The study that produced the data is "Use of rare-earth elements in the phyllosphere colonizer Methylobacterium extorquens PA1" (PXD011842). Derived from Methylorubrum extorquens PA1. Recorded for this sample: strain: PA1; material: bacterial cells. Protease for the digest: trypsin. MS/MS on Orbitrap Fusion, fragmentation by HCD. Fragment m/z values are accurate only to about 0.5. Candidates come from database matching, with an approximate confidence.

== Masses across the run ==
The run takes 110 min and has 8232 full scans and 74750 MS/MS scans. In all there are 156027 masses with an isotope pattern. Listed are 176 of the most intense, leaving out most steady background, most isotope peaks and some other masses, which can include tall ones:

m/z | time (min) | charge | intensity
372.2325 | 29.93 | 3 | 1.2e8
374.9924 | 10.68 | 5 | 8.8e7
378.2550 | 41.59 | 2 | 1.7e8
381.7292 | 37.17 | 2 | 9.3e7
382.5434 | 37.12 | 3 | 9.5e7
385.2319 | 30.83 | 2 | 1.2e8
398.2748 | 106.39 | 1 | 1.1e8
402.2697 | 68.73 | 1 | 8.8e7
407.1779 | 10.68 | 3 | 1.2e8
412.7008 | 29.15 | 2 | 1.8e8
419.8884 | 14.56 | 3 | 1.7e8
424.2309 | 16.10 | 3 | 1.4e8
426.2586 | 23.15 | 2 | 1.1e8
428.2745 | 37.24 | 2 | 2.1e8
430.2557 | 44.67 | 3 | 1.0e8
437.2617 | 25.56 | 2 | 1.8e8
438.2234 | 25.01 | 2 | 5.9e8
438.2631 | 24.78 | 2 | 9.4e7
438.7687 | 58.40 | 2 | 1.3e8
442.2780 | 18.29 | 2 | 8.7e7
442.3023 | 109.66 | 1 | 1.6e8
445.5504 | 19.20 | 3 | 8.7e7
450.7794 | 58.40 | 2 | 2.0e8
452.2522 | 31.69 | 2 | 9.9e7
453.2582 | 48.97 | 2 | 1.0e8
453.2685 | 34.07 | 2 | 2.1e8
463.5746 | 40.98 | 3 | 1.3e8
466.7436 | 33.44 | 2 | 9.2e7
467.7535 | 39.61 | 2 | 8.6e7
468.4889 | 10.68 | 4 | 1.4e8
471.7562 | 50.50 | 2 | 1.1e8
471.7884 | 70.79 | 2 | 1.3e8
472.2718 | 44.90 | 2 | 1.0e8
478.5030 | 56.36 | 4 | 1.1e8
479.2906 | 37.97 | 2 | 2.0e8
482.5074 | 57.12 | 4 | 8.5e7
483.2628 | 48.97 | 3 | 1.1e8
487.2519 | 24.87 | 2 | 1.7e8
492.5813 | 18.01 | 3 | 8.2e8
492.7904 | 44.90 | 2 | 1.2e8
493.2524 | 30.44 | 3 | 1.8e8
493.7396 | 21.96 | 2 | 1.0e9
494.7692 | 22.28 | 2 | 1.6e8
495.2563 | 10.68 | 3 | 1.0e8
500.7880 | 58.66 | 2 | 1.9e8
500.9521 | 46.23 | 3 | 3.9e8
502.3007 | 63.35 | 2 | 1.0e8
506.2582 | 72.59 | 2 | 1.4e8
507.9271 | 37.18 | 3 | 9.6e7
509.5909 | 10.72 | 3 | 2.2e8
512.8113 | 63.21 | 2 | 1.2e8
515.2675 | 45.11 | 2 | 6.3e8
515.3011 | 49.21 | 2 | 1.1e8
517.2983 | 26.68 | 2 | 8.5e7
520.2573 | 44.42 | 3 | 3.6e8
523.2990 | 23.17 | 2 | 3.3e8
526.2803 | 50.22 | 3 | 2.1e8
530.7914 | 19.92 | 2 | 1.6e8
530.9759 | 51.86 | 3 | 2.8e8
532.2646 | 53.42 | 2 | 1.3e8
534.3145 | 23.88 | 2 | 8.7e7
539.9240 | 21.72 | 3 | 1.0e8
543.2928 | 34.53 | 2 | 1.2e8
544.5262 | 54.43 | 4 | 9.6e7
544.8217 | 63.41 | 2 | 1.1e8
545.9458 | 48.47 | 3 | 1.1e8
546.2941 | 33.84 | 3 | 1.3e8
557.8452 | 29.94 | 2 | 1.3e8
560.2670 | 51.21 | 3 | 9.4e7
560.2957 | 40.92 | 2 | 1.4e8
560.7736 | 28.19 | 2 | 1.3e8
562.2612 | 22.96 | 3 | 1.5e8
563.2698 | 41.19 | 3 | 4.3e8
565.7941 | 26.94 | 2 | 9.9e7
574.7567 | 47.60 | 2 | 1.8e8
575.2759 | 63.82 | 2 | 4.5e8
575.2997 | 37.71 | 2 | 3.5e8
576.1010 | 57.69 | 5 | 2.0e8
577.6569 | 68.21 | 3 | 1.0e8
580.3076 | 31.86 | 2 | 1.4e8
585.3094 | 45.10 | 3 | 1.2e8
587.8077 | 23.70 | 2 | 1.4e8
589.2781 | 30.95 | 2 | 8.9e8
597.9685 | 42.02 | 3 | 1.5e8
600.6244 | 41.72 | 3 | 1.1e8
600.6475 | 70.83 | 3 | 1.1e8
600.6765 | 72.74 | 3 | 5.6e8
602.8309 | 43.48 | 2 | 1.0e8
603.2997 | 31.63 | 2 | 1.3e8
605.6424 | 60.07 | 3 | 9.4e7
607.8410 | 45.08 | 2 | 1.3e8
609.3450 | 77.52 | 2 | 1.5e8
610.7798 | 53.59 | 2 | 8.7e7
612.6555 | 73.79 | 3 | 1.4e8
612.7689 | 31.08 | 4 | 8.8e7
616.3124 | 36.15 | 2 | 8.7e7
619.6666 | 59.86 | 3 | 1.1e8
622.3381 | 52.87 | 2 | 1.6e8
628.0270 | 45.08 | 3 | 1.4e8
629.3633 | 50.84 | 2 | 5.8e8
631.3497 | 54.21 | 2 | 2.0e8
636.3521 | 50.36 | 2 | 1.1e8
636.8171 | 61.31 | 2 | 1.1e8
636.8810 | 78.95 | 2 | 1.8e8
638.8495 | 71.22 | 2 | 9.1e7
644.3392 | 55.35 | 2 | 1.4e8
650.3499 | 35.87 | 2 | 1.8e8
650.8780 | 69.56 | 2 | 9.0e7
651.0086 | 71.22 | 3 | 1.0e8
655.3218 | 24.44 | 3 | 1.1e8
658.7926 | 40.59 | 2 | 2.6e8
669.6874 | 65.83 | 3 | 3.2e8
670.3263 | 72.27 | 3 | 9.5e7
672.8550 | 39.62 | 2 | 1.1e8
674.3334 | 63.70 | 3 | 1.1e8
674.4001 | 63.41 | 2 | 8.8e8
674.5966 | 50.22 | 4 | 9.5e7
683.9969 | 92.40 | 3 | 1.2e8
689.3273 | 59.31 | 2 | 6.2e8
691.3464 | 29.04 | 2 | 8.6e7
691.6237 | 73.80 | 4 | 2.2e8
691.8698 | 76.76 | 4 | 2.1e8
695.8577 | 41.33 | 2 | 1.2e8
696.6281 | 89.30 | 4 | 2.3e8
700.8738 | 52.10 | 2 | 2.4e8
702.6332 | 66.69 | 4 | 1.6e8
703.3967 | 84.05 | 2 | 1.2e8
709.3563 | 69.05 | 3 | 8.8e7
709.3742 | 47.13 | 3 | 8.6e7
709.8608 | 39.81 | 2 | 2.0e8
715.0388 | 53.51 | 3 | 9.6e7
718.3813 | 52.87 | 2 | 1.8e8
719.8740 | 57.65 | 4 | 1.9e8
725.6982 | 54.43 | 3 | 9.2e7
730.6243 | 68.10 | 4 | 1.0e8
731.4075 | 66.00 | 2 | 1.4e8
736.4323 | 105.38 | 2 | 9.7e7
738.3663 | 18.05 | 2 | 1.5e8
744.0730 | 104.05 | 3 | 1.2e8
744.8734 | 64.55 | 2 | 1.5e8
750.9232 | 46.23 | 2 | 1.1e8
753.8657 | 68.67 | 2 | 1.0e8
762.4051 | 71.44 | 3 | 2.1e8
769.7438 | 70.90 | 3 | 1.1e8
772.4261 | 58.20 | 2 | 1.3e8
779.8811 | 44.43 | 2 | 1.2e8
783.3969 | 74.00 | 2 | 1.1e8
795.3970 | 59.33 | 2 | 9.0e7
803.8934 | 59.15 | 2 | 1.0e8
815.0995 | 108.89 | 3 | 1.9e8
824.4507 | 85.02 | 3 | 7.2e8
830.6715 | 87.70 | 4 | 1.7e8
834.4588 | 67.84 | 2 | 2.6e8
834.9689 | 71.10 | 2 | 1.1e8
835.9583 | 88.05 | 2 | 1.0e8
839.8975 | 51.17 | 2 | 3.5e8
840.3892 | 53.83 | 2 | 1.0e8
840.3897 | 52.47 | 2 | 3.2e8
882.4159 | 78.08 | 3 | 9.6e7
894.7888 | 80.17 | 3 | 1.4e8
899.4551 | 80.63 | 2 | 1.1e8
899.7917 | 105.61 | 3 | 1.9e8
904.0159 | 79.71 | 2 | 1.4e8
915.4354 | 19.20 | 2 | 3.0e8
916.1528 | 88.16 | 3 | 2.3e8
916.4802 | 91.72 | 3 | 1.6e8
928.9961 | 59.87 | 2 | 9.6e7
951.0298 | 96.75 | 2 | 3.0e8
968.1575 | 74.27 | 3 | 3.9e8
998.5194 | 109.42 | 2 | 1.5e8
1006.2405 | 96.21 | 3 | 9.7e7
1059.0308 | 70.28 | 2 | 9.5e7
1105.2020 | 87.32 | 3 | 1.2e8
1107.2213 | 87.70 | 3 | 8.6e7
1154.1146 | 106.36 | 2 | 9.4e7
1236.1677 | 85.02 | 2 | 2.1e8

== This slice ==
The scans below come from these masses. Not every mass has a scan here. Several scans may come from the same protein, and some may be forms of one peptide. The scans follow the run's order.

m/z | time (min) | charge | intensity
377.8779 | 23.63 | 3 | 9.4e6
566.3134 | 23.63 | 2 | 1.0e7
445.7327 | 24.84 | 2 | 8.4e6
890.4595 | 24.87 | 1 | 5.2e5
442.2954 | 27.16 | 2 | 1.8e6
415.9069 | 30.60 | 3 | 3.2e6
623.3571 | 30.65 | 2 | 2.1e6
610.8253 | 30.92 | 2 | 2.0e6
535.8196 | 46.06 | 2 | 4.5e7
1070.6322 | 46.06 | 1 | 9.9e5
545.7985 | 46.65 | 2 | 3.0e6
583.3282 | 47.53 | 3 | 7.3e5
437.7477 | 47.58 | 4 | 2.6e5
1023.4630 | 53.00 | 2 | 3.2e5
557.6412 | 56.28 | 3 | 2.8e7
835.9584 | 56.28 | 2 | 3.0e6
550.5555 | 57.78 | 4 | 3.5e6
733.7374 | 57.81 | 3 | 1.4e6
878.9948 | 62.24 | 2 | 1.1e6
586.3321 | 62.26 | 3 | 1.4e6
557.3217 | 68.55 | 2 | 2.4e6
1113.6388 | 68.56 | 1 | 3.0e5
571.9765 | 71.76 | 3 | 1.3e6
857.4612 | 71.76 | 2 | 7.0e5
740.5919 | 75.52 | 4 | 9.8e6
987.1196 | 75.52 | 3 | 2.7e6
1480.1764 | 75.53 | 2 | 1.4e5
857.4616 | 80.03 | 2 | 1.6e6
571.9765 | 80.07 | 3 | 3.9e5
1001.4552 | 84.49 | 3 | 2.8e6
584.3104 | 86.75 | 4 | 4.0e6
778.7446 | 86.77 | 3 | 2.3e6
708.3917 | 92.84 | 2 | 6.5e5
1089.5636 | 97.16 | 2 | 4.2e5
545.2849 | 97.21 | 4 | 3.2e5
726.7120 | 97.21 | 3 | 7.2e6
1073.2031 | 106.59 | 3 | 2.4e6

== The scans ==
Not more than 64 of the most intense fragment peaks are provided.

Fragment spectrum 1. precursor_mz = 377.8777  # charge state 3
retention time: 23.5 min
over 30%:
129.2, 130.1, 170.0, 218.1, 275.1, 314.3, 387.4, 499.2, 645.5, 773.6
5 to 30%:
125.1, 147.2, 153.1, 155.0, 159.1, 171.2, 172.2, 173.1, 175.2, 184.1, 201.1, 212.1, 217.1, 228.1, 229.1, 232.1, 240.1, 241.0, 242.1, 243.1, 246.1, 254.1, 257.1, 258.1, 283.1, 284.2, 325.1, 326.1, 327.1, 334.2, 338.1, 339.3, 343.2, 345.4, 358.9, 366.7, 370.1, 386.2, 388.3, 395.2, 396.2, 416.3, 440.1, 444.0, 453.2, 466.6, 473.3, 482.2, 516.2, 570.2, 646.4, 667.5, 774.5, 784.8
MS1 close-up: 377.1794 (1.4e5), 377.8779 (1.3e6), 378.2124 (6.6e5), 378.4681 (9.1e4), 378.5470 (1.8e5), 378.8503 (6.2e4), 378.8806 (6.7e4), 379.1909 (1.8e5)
Ranked matches:
* NMIGAEQLKK | confident
Labelled peaks:
ion	m/z
y1-18	129.2
y1	147.2
a2	218.1
b2-18	228.1
b2-17	229.1
b2	246.1
y2	275.1
y6(2+)	358.9
y7(2+)	387.4
b4	416.3
y8(2+)	444.0
y5	645.5
y5+i	646.4
y7	773.6
y7+i	774.5

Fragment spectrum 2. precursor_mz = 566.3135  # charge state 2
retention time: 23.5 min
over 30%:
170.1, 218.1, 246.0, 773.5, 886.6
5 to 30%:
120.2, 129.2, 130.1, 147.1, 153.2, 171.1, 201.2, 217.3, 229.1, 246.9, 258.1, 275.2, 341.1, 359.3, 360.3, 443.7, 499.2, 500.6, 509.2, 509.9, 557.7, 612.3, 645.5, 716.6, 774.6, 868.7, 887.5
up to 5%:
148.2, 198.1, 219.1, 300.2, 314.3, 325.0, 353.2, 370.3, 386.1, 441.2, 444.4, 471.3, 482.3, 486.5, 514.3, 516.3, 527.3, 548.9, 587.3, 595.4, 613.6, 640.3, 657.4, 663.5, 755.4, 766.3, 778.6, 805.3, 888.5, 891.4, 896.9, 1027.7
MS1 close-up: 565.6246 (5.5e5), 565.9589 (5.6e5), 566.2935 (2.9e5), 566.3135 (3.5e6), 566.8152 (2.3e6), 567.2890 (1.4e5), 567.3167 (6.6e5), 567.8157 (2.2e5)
Same neutral mass as scan 1, in a different charge state and at about the same time. Shared peaks include that scan's b2, y1, y2, y5, y7 and y8(2+).
Ranked matches:
* NMIGAEQLKK | confident
Labelled peaks:
ion	m/z
y1-18	129.2
y1	147.1
a2	218.1
b2-17	229.1
b2	246.0
y2	275.2
b3	359.3
b3+i	360.3
y3-18	370.3
y8(2+)	443.7
y4-17	499.2
y4	516.3
y5	645.5
y6	716.6
y7-18	755.4
y7	773.5
y7+i	774.6
y8-18	868.7
y8	886.6
y8+i	887.5

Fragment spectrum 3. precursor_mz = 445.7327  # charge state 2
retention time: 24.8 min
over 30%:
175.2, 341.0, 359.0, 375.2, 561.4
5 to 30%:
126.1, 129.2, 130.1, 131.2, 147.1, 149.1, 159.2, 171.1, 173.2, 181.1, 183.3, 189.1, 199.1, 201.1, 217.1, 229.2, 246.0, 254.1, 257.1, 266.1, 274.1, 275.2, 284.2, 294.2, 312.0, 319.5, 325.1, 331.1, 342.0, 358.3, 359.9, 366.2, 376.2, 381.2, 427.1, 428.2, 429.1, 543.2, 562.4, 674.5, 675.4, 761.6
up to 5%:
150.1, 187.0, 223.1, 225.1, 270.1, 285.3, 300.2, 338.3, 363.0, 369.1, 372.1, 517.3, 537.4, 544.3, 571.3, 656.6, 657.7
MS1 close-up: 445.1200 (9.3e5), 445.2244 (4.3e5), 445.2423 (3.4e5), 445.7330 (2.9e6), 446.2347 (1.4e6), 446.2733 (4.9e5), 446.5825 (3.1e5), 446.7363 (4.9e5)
Ranked matches:
* ESLDATVR | confident
Labelled peaks:
ion	m/z
y1	175.2
a2	189.1
b2-18	199.1
b2	217.1
y2-17	257.1
y2	274.1
y3-17	358.3
y3	375.2
y3+i	376.2
y7(2+)	381.2
b4-18	427.1
y5	561.4
y5+i	562.4
y6	674.5
y6+i	675.4

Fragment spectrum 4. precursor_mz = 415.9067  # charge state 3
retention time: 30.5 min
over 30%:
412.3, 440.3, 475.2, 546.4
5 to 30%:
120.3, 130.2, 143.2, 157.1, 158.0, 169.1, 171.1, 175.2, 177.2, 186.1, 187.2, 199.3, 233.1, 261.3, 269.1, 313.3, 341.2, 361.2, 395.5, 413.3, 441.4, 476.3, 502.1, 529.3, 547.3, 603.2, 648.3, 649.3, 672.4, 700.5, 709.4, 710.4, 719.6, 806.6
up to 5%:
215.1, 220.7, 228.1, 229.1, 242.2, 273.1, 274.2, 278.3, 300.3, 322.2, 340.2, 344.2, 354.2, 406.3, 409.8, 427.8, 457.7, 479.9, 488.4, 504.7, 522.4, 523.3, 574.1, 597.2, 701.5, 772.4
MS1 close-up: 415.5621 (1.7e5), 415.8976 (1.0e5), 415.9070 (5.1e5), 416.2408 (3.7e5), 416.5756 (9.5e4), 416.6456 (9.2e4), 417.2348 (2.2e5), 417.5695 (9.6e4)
Ranked matches:
* RAIVPYANSVR | confident
Labelled peaks:
ion	m/z
y1-18	157.1
y1	175.2
b2	228.1
y2	274.2
a3	313.3
b3	341.2
y3	361.2
a4	412.3
b4	440.3
b4+i	441.4
y4	475.2
y4+i	476.3
y5	546.4
y5+i	547.3
b6	700.5
b6+i	701.5
y6	709.4

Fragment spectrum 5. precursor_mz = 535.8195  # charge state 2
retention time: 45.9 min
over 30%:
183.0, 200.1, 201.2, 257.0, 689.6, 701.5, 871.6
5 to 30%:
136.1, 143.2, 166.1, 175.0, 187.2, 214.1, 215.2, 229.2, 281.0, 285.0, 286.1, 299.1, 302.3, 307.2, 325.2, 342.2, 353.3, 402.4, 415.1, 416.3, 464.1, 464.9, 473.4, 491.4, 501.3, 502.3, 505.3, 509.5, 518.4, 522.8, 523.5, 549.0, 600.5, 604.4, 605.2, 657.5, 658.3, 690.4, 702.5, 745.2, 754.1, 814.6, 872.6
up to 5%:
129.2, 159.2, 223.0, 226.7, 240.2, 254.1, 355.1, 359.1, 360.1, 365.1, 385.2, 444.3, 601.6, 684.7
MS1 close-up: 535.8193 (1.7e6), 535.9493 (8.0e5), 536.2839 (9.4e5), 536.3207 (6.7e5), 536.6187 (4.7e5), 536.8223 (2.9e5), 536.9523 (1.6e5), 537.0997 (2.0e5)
Ranked matches:
* AQGITVVNIR | confident
Labelled peaks:
ion	m/z
y1	175.0
b2-17	183.0
b2	200.1
a3	229.2
b3-17	240.2
b3	257.0
a4 or y6-18(2+)	342.2
b4-17	353.3
y3-17	385.2
y3	402.4
y9-18(2+)	491.4
y4	501.3
y4+i	502.3
y5	600.5
y5+i	601.6
y6	701.5
y6+i	702.5
y7	814.6
y8	871.6
y8+i	872.6

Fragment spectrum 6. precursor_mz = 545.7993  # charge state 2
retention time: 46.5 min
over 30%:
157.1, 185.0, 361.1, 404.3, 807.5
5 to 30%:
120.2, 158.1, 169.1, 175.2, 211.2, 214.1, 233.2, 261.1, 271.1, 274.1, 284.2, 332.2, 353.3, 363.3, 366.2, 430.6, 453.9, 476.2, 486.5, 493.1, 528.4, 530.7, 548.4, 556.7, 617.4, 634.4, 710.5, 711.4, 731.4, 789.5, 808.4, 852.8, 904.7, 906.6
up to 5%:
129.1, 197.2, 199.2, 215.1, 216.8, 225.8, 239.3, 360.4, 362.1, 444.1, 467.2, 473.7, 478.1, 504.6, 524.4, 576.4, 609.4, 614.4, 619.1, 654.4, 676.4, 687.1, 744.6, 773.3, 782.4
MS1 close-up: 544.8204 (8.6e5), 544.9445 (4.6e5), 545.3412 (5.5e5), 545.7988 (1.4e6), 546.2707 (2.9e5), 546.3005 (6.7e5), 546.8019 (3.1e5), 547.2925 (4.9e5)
Ranked matches:
* AIVPYAN[Deamidated]SVR | confident
Labelled peaks:
ion	m/z
a2	157.1
y1	175.2
b2	185.0
b3	284.2
a4	353.3
y3	361.1
y3+i	362.1
b4-18	363.3
y7(2+)	404.3
y8(2+)	453.9
y4	476.2
y6	710.5
y6+i	711.4
y7	807.5
y7+i	808.4
y8	906.6

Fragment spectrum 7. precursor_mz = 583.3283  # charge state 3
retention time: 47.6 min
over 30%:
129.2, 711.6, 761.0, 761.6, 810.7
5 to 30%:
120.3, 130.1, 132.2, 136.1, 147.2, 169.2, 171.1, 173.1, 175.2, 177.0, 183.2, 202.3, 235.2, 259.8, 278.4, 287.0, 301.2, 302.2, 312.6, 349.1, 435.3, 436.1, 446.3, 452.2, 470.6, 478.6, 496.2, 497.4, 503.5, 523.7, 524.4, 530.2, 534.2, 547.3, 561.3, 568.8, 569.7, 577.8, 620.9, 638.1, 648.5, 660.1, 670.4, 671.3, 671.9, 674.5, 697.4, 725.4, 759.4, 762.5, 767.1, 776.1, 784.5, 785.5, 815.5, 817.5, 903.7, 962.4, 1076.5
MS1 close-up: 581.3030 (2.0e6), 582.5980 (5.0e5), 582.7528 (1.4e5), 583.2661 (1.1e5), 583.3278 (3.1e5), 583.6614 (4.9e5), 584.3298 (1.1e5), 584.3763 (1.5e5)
Compared with scan 3, this peptide measures about 857.51 Da heavier. Shared peaks include scan 3's y1, y5 and y6.
Ranked matches:
* KVVFLDRESLDATVR | confident
Labelled peaks:
ion	m/z
imm F	120.3
y1	175.2
b7(3+)	287.0
y4	446.3
y9(2+)	523.7
y5	561.3
y11(2+)	638.1
y6	674.5
y12(2+)	711.6
y13(2+)	761.0
y14(2+)	810.7

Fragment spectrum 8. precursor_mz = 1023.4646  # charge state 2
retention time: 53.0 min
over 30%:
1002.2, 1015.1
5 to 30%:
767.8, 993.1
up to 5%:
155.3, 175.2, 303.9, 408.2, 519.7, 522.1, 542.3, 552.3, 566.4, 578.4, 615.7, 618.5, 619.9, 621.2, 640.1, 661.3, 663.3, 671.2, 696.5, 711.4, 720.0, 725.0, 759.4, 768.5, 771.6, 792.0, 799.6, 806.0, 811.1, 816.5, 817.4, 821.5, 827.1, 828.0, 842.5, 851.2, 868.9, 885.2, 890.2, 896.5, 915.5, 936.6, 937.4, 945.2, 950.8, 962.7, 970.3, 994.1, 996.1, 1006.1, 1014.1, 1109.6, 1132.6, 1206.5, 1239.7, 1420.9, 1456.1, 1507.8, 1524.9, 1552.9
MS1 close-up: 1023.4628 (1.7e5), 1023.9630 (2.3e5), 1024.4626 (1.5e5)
Ranked matches: not identified

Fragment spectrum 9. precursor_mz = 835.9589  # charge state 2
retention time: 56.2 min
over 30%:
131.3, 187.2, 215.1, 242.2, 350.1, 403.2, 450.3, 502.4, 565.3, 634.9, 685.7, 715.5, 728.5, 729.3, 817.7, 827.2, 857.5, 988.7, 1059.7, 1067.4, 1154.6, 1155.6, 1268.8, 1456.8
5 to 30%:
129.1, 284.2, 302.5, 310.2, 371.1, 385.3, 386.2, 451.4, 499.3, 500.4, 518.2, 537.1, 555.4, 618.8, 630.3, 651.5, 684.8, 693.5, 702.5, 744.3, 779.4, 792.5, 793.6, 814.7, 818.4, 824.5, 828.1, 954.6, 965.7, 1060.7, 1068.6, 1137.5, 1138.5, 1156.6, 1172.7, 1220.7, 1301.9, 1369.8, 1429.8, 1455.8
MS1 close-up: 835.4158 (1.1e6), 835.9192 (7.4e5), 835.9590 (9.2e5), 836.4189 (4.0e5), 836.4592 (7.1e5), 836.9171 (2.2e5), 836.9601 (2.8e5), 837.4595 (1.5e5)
Ranked matches:
* LQGAEIAMINKVPMR | confident
Labelled peaks:
ion	m/z
b2	242.2
y3-18	385.3
y3	403.2
b5	499.3
y4	502.4
y5	630.3
b12(2+)	634.9
y11(2+)	651.5
y13(2+)	715.5
y6	744.3
y14(2+)	779.4
b8	814.7
precursor-18(2+)	827.2
y7	857.5
y8	988.7
y9	1059.7
y9+i	1060.7
y10	1172.7
b12	1268.8
y11	1301.9
y13	1429.8

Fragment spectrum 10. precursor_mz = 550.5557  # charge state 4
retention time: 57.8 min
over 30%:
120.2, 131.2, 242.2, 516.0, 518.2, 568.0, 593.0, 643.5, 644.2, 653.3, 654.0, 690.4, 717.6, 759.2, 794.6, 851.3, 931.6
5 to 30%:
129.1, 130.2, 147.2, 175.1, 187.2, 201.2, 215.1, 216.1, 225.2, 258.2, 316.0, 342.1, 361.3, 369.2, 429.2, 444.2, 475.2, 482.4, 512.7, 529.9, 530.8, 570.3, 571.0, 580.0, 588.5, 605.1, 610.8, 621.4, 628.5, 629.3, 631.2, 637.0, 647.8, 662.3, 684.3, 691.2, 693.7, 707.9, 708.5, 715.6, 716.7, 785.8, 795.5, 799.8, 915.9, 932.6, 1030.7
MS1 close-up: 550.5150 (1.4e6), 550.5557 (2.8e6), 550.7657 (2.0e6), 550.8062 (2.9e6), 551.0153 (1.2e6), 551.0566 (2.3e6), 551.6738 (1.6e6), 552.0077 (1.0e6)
Compared with scan 9, the neutral mass is about 528.29 Da heavier. Moved by the same mass, divided by the ion's charge: scan 9's y3 to 931.6 (y8 here), y4 to 1030.7 (y9 here), y11(2+) to 915.9 (y16(2+) here).
Ranked matches:
* LQGAEIAMINKVPMRADTLK | confident
Labelled peaks:
ion	m/z
y1-18	129.1
y1	147.2
b2-17	225.2
b2 or y2-18	242.2
y3	361.3
y9(2+)	516.0
y15(3+)	568.0
y10(2+)	580.0
y11(2+)	637.0
y12(2+)	693.7
y13(2+)	759.2
y14(2+)	794.6
y15(2+)	851.3
y16(2+)	915.9
y8	931.6
y8+i	932.6
y9	1030.7

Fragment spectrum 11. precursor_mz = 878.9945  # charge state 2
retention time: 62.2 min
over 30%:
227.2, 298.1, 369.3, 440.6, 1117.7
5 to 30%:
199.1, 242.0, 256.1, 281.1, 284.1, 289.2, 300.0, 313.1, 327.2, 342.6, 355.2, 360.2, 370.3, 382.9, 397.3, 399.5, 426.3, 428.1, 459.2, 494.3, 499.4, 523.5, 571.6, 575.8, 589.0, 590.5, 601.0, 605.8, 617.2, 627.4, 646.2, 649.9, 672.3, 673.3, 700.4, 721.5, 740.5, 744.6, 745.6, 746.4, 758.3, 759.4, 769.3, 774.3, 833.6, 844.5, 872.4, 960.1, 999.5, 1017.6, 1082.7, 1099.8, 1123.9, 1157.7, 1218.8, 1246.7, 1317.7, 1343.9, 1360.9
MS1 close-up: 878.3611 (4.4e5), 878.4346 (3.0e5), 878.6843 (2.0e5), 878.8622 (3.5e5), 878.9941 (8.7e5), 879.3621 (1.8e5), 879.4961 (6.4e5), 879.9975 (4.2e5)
Ranked matches:
* LIAVAATGTDVVDK[Carbamyl]AAAK | fairly confident
Labelled peaks:
ion	m/z
a2	199.1
b2	227.2
y3	289.2
b3	298.1
y4	360.2
a4	369.3
b4	397.3
y7	745.6
y8	844.5
y11	1117.7
y12	1218.8
y14	1360.9

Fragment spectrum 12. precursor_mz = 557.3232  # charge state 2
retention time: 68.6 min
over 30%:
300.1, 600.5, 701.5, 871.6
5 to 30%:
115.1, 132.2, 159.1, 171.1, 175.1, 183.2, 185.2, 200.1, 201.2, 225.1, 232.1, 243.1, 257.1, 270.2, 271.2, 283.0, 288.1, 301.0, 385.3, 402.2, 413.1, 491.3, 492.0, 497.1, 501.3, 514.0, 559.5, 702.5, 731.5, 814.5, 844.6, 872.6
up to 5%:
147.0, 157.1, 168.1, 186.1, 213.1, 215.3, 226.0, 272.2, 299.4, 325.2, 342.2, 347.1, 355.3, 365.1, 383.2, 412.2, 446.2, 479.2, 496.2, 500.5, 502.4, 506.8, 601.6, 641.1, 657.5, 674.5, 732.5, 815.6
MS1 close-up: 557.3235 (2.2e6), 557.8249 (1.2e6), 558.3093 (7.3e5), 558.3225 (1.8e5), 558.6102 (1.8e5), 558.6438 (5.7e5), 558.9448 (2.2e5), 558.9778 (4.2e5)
Against scan 5, this peptide measures about 43.01 Da heavier. Recurring here: scan 5's y1, y3, y4, y5, y6, y7 and y8. Moved by the same mass: scan 5's b2 to 243.1, b3 to 300.1.
Ranked matches:
* [Carbamyl]-AQGITVVNIR | fairly confident
Labelled peaks:
ion	m/z
b1	115.1
y1-18	157.1
y1	175.1
b2-18	225.1
b2	243.1
y2-18	270.2
b3-17	283.0
y2	288.1
b3	300.1
a4 or y3-17	385.3
y3	402.2
y9-18(2+)	491.3
b5-18	496.2
y4	501.3
y4+i	502.4
y5	600.5
y5+i	601.6
y6	701.5
y6+i	702.5
y7	814.5
y7+i	815.6
y8	871.6
y8+i	872.6

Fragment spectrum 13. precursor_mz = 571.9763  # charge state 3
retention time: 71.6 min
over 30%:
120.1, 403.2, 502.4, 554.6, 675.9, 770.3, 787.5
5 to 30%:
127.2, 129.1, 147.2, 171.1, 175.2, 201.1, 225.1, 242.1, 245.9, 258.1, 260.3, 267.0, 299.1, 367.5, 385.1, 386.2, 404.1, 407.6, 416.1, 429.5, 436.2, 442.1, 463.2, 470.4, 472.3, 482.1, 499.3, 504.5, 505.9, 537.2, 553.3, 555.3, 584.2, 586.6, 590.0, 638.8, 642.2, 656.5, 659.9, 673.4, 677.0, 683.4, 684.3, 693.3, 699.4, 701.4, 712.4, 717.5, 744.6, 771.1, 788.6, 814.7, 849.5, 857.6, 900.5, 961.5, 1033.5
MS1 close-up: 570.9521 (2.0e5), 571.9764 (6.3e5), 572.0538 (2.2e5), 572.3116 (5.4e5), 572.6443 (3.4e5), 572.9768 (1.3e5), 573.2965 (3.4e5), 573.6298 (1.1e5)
Relative to scan 9, this peptide measures about 43.00 Da heavier. Shared peaks include scan 9's b2, b5, y3 and y4. Shifted by that mass, divided by the ion's charge: that scan's b12(2+) to 656.5, y5 to 673.4, y6 to 787.5, y7 to 900.5.
Ranked matches:
* LQGAEIAMINK[Carbamyl]VPMR | fairly confident
Labelled peaks:
ion	m/z
y1	175.2
b2-17	225.1
b2	242.1
b3	299.1
y3-17	386.2
y3	403.2
y3+i	404.1
b5	499.3
y4	502.4
b12(2+)	656.5
y5	673.4
b7	683.4
b7+i	684.3
b14(2+)	770.3
y6	787.5
y6+i	788.6
y7	900.5

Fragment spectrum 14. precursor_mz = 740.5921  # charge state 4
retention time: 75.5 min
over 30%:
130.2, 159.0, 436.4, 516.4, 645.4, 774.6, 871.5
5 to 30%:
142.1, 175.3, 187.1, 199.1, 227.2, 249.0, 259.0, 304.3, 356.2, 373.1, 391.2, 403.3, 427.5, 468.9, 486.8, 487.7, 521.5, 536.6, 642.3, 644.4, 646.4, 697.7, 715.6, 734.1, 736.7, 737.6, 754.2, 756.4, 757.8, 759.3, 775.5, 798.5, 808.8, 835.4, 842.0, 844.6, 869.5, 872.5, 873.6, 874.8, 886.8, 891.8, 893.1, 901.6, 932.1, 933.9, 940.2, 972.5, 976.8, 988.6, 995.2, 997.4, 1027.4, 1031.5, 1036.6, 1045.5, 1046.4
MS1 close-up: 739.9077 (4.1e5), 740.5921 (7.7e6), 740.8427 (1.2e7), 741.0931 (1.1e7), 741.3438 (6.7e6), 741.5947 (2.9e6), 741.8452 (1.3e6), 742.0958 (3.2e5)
Ranked matches:
* EFNFPHEYKEYESTWTPEEIVER | confident
Labelled peaks:
ion	m/z
imm W	159.0
y1	175.3
y2	304.3
b3	391.2
y3	403.3
y7(2+)	436.4
y8(2+)	486.8
y4	516.4
y5	645.4
y5+i	646.4
y6	774.6
y6+i	775.5
b12-18(2+)	798.5
b13-18(2+)	842.0
y7	871.5
y7+i	872.5
b14(2+) or b7	901.6
y8	972.5

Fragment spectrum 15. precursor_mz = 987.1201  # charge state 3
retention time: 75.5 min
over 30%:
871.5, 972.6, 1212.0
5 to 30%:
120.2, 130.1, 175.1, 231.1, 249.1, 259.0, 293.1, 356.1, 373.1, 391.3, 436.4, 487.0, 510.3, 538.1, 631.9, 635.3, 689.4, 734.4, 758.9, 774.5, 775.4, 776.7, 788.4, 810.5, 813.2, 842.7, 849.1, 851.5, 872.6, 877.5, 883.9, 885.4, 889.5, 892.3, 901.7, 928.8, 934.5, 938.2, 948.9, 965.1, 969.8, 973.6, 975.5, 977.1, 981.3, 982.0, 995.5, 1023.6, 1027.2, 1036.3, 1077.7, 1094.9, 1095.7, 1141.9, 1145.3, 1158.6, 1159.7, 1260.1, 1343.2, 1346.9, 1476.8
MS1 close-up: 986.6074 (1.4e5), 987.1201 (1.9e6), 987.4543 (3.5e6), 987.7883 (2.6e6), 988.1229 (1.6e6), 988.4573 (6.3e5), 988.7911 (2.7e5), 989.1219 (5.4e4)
The same neutral mass as scan 14, in a different charge state and at about the same time. The peaks in common include scan 14's b3, y1, y6, y7, y7(2+), y8 and y8(2+).
Ranked matches:
* EFNFPHEYKEYESTWTPEEIVER | confident
Labelled peaks:
ion	m/z
imm F	120.2
y1	175.1
a2	249.1
y4(2+) or b2-18	259.0
b3-18	373.1
b3	391.3
y7(2+)	436.4
y8(2+)	487.0
a4	510.3
b4	538.1
b5	635.3
y6	774.5
y6+i	775.4
y7	871.5
y7+i	872.6
b14(2+)	901.7
y15(2+)	948.9
y8	972.6
y8+i	973.6
precursor-18(3+)	981.3
y17(2+)	1094.9
y9	1158.6
y9+i	1159.7
y19(2+)	1212.0
y11	1346.9

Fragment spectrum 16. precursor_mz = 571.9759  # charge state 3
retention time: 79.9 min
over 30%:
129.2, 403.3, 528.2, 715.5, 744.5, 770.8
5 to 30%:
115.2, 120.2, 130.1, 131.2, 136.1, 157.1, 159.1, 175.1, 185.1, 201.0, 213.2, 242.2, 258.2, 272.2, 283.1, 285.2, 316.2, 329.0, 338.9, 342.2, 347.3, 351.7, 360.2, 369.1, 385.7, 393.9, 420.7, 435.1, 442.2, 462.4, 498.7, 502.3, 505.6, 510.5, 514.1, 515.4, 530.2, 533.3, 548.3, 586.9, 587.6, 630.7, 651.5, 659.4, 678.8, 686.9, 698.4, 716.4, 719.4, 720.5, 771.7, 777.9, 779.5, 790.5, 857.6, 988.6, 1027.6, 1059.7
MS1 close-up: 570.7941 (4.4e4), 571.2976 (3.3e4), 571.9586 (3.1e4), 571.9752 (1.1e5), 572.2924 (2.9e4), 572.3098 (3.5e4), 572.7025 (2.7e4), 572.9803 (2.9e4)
The same precursor as scan 13, but 8 min later. A modification may sit on another residue here, which would move the fragments between the two sites. The peaks in common include scan 13's b14(2+), y1, y3 and y4.
Ranked matches:
* [Carbamyl]-LQGAEIAMINKVPMR | fairly confident
Labelled peaks:
ion	m/z
a1	129.2
b1	157.1
y1	175.1
b2	285.2
b3	342.2
y3	403.3
y4	502.3
y9(2+)	530.2
y10(2+)	586.9
y11(2+)	651.5
y12(2+)	686.9
y13(2+)	715.5
y6	744.5
b14(2+)	770.8
y14(2+)	779.5
y7 or b8	857.6
y8	988.6
y9	1059.7

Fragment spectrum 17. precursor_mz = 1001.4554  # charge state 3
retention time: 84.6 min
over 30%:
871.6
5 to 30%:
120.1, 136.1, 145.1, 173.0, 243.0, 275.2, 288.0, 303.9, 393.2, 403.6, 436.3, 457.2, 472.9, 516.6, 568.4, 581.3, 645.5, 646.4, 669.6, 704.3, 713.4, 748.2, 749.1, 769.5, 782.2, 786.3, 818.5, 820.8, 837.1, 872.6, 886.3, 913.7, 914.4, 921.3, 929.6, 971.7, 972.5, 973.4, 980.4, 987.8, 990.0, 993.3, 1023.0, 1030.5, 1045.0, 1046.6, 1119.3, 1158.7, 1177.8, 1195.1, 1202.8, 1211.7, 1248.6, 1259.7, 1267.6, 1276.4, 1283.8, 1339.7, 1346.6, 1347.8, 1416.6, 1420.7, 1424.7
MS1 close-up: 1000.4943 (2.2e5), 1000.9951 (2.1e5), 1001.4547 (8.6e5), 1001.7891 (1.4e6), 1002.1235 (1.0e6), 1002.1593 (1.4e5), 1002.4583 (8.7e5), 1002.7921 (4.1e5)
Compared with scan 14, this peptide measures about 43.01 Da heavier. Recurring here: scan 14's y5, y7, y7(2+) and y8.
Ranked matches:
* [Carbamyl]-EFNFPHEYKEYESTWTPEEIVER | fairly confident
Labelled peaks:
ion	m/z
imm F	120.1
imm Y	136.1
a1	145.1
b1	173.0
y7(2+)	436.3
b7(2+)	472.9
b4	581.3
y5	645.5
y5+i	646.4
y7	871.6
y8	972.5
y8+i	973.4
y16(2+)	1030.5
y9	1158.7
y19-18(2+)	1202.8
y19(2+)	1211.7
y10	1259.7
y20-18(2+)	1276.4
b10-18 or y11	1346.6

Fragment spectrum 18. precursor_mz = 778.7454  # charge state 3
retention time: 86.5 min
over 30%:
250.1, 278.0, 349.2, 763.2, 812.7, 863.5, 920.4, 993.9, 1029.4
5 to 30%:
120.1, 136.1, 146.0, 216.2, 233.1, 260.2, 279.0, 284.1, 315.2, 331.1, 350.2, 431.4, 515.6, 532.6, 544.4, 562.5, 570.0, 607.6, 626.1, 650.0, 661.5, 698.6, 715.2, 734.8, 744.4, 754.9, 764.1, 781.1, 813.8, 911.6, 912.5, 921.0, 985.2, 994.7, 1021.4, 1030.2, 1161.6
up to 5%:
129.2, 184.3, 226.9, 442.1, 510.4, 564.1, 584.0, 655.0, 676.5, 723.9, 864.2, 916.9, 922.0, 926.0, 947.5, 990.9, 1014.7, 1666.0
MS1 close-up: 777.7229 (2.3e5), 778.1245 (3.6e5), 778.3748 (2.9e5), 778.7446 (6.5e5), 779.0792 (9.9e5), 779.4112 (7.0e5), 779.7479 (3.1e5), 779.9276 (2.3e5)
Ranked matches:
* NYAFNTVPEHVVGLMFALRR | confident
Labelled peaks:
ion	m/z
imm F	120.1
imm Y	136.1
a2	250.1
b2	278.0
b3	349.2
b3+i	350.2
y4	515.6
y11(2+)	650.0
y13(2+)	763.2
y14(2+)	812.7
y15(2+)	863.5
y16(2+)	920.4
y17(2+)	993.9
y18(2+)	1029.4
y10	1161.6

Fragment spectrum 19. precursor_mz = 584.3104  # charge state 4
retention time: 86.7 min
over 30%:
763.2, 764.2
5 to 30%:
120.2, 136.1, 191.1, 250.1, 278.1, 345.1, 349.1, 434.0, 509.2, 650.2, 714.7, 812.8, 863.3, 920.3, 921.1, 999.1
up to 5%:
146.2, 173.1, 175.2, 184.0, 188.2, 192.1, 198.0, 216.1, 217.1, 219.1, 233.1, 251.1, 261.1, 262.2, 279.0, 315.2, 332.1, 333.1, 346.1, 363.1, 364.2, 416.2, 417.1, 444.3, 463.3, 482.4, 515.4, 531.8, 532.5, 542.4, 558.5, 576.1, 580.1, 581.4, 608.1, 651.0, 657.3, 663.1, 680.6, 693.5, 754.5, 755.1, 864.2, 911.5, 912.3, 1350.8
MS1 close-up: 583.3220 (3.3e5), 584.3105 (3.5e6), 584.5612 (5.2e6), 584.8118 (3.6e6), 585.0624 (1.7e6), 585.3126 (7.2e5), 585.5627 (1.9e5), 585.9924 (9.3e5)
The same neutral mass as scan 18, at another charge and at about the same time. Recurring here: scan 18's b2, b3, y4, y11(2+), y13(2+), y14(2+), y15(2+) and y16(2+).
Ranked matches:
* NYAFNTVPEHVVGLMFALRR | confident
Labelled peaks:
ion	m/z
imm F	120.2
imm Y	136.1
y1	175.2
a2	250.1
b2-17	261.1
b2	278.1
b3	349.1
y3	444.3
y8(2+)	482.4
y13(3+)	509.2
y4	515.4
y10(2+)	581.4
y11(2+)	650.2
y13(2+)	763.2
y14(2+)	812.8
y15(2+)	863.3
y16(2+)	920.3

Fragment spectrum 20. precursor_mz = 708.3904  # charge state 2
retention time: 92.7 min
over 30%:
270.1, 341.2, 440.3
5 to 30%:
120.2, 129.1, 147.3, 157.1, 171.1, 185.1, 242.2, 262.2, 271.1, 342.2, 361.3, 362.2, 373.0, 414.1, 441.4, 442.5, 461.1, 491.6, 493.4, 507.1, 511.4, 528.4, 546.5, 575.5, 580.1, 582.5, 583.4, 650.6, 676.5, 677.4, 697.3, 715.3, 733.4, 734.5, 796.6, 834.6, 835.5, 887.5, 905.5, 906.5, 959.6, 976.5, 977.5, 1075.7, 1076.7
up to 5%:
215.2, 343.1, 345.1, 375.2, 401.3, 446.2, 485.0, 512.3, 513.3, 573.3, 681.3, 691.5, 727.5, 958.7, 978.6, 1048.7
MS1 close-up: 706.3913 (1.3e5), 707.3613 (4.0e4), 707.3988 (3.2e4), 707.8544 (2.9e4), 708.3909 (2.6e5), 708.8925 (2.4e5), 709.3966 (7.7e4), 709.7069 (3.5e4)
Ranked matches:
* [Carbamyl]-LIAVAATGTDVVDK | fairly confident
Labelled peaks:
ion	m/z
a1 or y1-18	129.1
y1	147.3
b1	157.1
a2	242.2
y2	262.2
b2	270.1
b3	341.2
y3	361.3
b4	440.3
b4+i	441.4
b5-18	493.4
b5	511.4
b5+i	512.3
y5	575.5
b6	582.5
b6+i	583.4
y7-18	715.3
y7	733.4
y8	834.6
y8+i	835.5
y9-18	887.5
y9	905.5
y10-17	959.6
y10	976.5
y11	1075.7

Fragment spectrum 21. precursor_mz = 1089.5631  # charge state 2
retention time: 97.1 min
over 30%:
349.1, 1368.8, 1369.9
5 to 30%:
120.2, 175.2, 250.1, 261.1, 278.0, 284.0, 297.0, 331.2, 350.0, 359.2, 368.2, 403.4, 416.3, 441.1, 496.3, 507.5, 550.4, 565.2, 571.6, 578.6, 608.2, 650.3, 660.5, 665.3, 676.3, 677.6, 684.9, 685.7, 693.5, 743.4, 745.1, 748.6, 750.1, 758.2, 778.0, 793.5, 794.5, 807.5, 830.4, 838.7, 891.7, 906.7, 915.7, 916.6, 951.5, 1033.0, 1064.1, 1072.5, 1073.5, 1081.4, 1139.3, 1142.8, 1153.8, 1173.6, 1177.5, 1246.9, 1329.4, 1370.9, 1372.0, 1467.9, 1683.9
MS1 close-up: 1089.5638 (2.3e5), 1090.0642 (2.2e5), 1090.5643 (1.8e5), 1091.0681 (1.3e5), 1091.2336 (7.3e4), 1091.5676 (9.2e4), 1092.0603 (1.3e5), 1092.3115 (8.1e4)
Relative to scan 19, this peptide measures about 156.10 Da lighter. Recurring here: scan 19's b2, b3 and y1. Shifted by that mass, divided by the ion's charge: that scan's y4 to 359.2 (y3 here), y13(2+) to 684.9 (y12(2+) here).
Ranked matches:
* NYAFNTVPEHVVGLMFALR | confident
Labelled peaks:
ion	m/z
imm F	120.2
y1	175.2
a2	250.1
b2-17	261.1
b2	278.0
b3-18	331.2
b3	349.1
y3	359.2
b4	496.3
b12-18(2+)	677.6
y12(2+)	684.9
b6-18	693.5
b7-17	793.5
y7	807.5
y16-18(2+) or y8	906.7
y16(2+)	915.7
y17(2+)	951.5
y18(2+)	1033.0
precursor-17(2+)	1081.4
y10	1142.8
b10	1173.6
y12	1368.8
y12+i	1369.9
y13	1467.9

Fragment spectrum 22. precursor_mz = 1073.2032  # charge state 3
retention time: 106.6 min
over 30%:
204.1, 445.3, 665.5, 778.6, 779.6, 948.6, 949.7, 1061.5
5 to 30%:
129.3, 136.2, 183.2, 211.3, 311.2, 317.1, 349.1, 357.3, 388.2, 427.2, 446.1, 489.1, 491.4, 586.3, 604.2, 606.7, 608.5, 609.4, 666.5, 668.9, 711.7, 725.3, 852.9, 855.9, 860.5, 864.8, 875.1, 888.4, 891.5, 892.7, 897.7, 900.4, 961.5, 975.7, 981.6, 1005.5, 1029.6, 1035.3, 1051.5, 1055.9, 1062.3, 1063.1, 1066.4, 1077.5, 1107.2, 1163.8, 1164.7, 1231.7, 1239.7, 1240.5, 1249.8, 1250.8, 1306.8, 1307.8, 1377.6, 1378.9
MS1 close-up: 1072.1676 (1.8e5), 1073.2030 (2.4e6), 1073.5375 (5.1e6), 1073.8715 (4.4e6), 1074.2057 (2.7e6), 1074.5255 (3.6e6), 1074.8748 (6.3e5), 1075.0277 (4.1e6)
Ranked matches:
* SKQFC[Carbamidomethyl]YFDYPIYDIAGSTLGIIGYGALGK | confident
Labelled peaks:
ion	m/z
imm Y	136.2
y2	204.1
y3	317.1
y4	388.2
y5	445.3
y5+i	446.1
b4	491.4
y6	608.5
y7	665.5
y7+i	666.5
b10(2+)	668.9
y8	778.6
y8+i	779.6
y9	891.5
y9+i	892.7
y10	948.6
y10+i	949.7
b7	961.5
y11	1061.5
y13-18	1231.7
b9	1239.7
b9+i	1240.5
y13	1249.8
y13+i	1250.8
y14	1306.8

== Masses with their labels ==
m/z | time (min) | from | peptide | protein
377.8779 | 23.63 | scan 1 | NMIGAEQLKK | hprA
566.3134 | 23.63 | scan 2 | NMIGAEQLKK | hprA
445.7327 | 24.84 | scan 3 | ESLDATVR | hprA
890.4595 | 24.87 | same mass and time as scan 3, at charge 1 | ESLDATVR | hprA
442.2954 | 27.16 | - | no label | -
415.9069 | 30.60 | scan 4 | RAIVPYANSVR | hprA
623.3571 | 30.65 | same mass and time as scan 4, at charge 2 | RAIVPYANSVR | hprA
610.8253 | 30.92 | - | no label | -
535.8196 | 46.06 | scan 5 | AQGITVVNIR | hprA
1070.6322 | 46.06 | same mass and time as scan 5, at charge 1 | AQGITVVNIR | hprA
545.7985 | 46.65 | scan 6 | AIVPYAN[Deamidated]SVR | hprA
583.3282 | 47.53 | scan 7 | KVVFLDRESLDATVR | hprA
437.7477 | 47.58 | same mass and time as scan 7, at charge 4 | KVVFLDRESLDATVR | hprA
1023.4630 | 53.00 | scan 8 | no label | -
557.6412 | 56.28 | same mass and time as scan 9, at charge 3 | LQGAEIAMINKVPMR | hprA
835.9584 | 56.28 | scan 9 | LQGAEIAMINKVPMR | hprA
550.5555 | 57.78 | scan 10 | LQGAEIAMINKVPMRADTLK | hprA
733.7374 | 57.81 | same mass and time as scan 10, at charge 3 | LQGAEIAMINKVPMRADTLK | hprA
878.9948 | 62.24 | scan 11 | LIAVAATGTDVVDK[Carbamyl]AAAK | hprA
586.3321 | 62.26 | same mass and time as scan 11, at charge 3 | LIAVAATGTDVVDK[Carbamyl]AAAK | hprA
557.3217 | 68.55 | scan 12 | [Carbamyl]-AQGITVVNIR | hprA
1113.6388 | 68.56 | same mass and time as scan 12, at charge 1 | [Carbamyl]-AQGITVVNIR | hprA
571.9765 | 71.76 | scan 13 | LQGAEIAMINK[Carbamyl]VPMR | hprA
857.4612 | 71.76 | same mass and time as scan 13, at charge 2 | LQGAEIAMINK[Carbamyl]VPMR | hprA
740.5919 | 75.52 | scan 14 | EFNFPHEYKEYESTWTPEEIVER | hprA
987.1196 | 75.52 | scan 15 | EFNFPHEYKEYESTWTPEEIVER | hprA
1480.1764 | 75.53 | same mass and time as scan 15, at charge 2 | EFNFPHEYKEYESTWTPEEIVER | hprA
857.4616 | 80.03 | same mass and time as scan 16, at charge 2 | [Carbamyl]-LQGAEIAMINKVPMR | hprA
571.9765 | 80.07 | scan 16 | [Carbamyl]-LQGAEIAMINKVPMR | hprA
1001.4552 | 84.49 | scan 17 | [Carbamyl]-EFNFPHEYKEYESTWTPEEIVER | hprA
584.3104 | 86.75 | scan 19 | NYAFNTVPEHVVGLMFALRR | hprA
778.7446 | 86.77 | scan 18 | NYAFNTVPEHVVGLMFALRR | hprA
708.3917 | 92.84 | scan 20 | [Carbamyl]-LIAVAATGTDVVDK | hprA
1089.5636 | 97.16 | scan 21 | NYAFNTVPEHVVGLMFALR | hprA
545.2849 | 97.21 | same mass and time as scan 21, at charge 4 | NYAFNTVPEHVVGLMFALR | hprA
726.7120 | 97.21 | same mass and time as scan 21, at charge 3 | NYAFNTVPEHVVGLMFALR | hprA
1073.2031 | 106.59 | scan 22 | SKQFC[Carbamidomethyl]YFDYPIYDIAGSTLGIIGYGALGK | hprA

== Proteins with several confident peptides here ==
- Scans 1, 2, 3, 4, 5, 6, 7, 9, 10, 11, 12, 13, 14, 15, 16, 17, 18, 19, 20, 21 and 22: 14 peptides of Glycerate dehydrogenase (hprA, A0A1S1P8W2, Methylorubrum extorquens). These scans cover residues 4-61, 68-125, 132-160 and 209-218 of its 314 residues.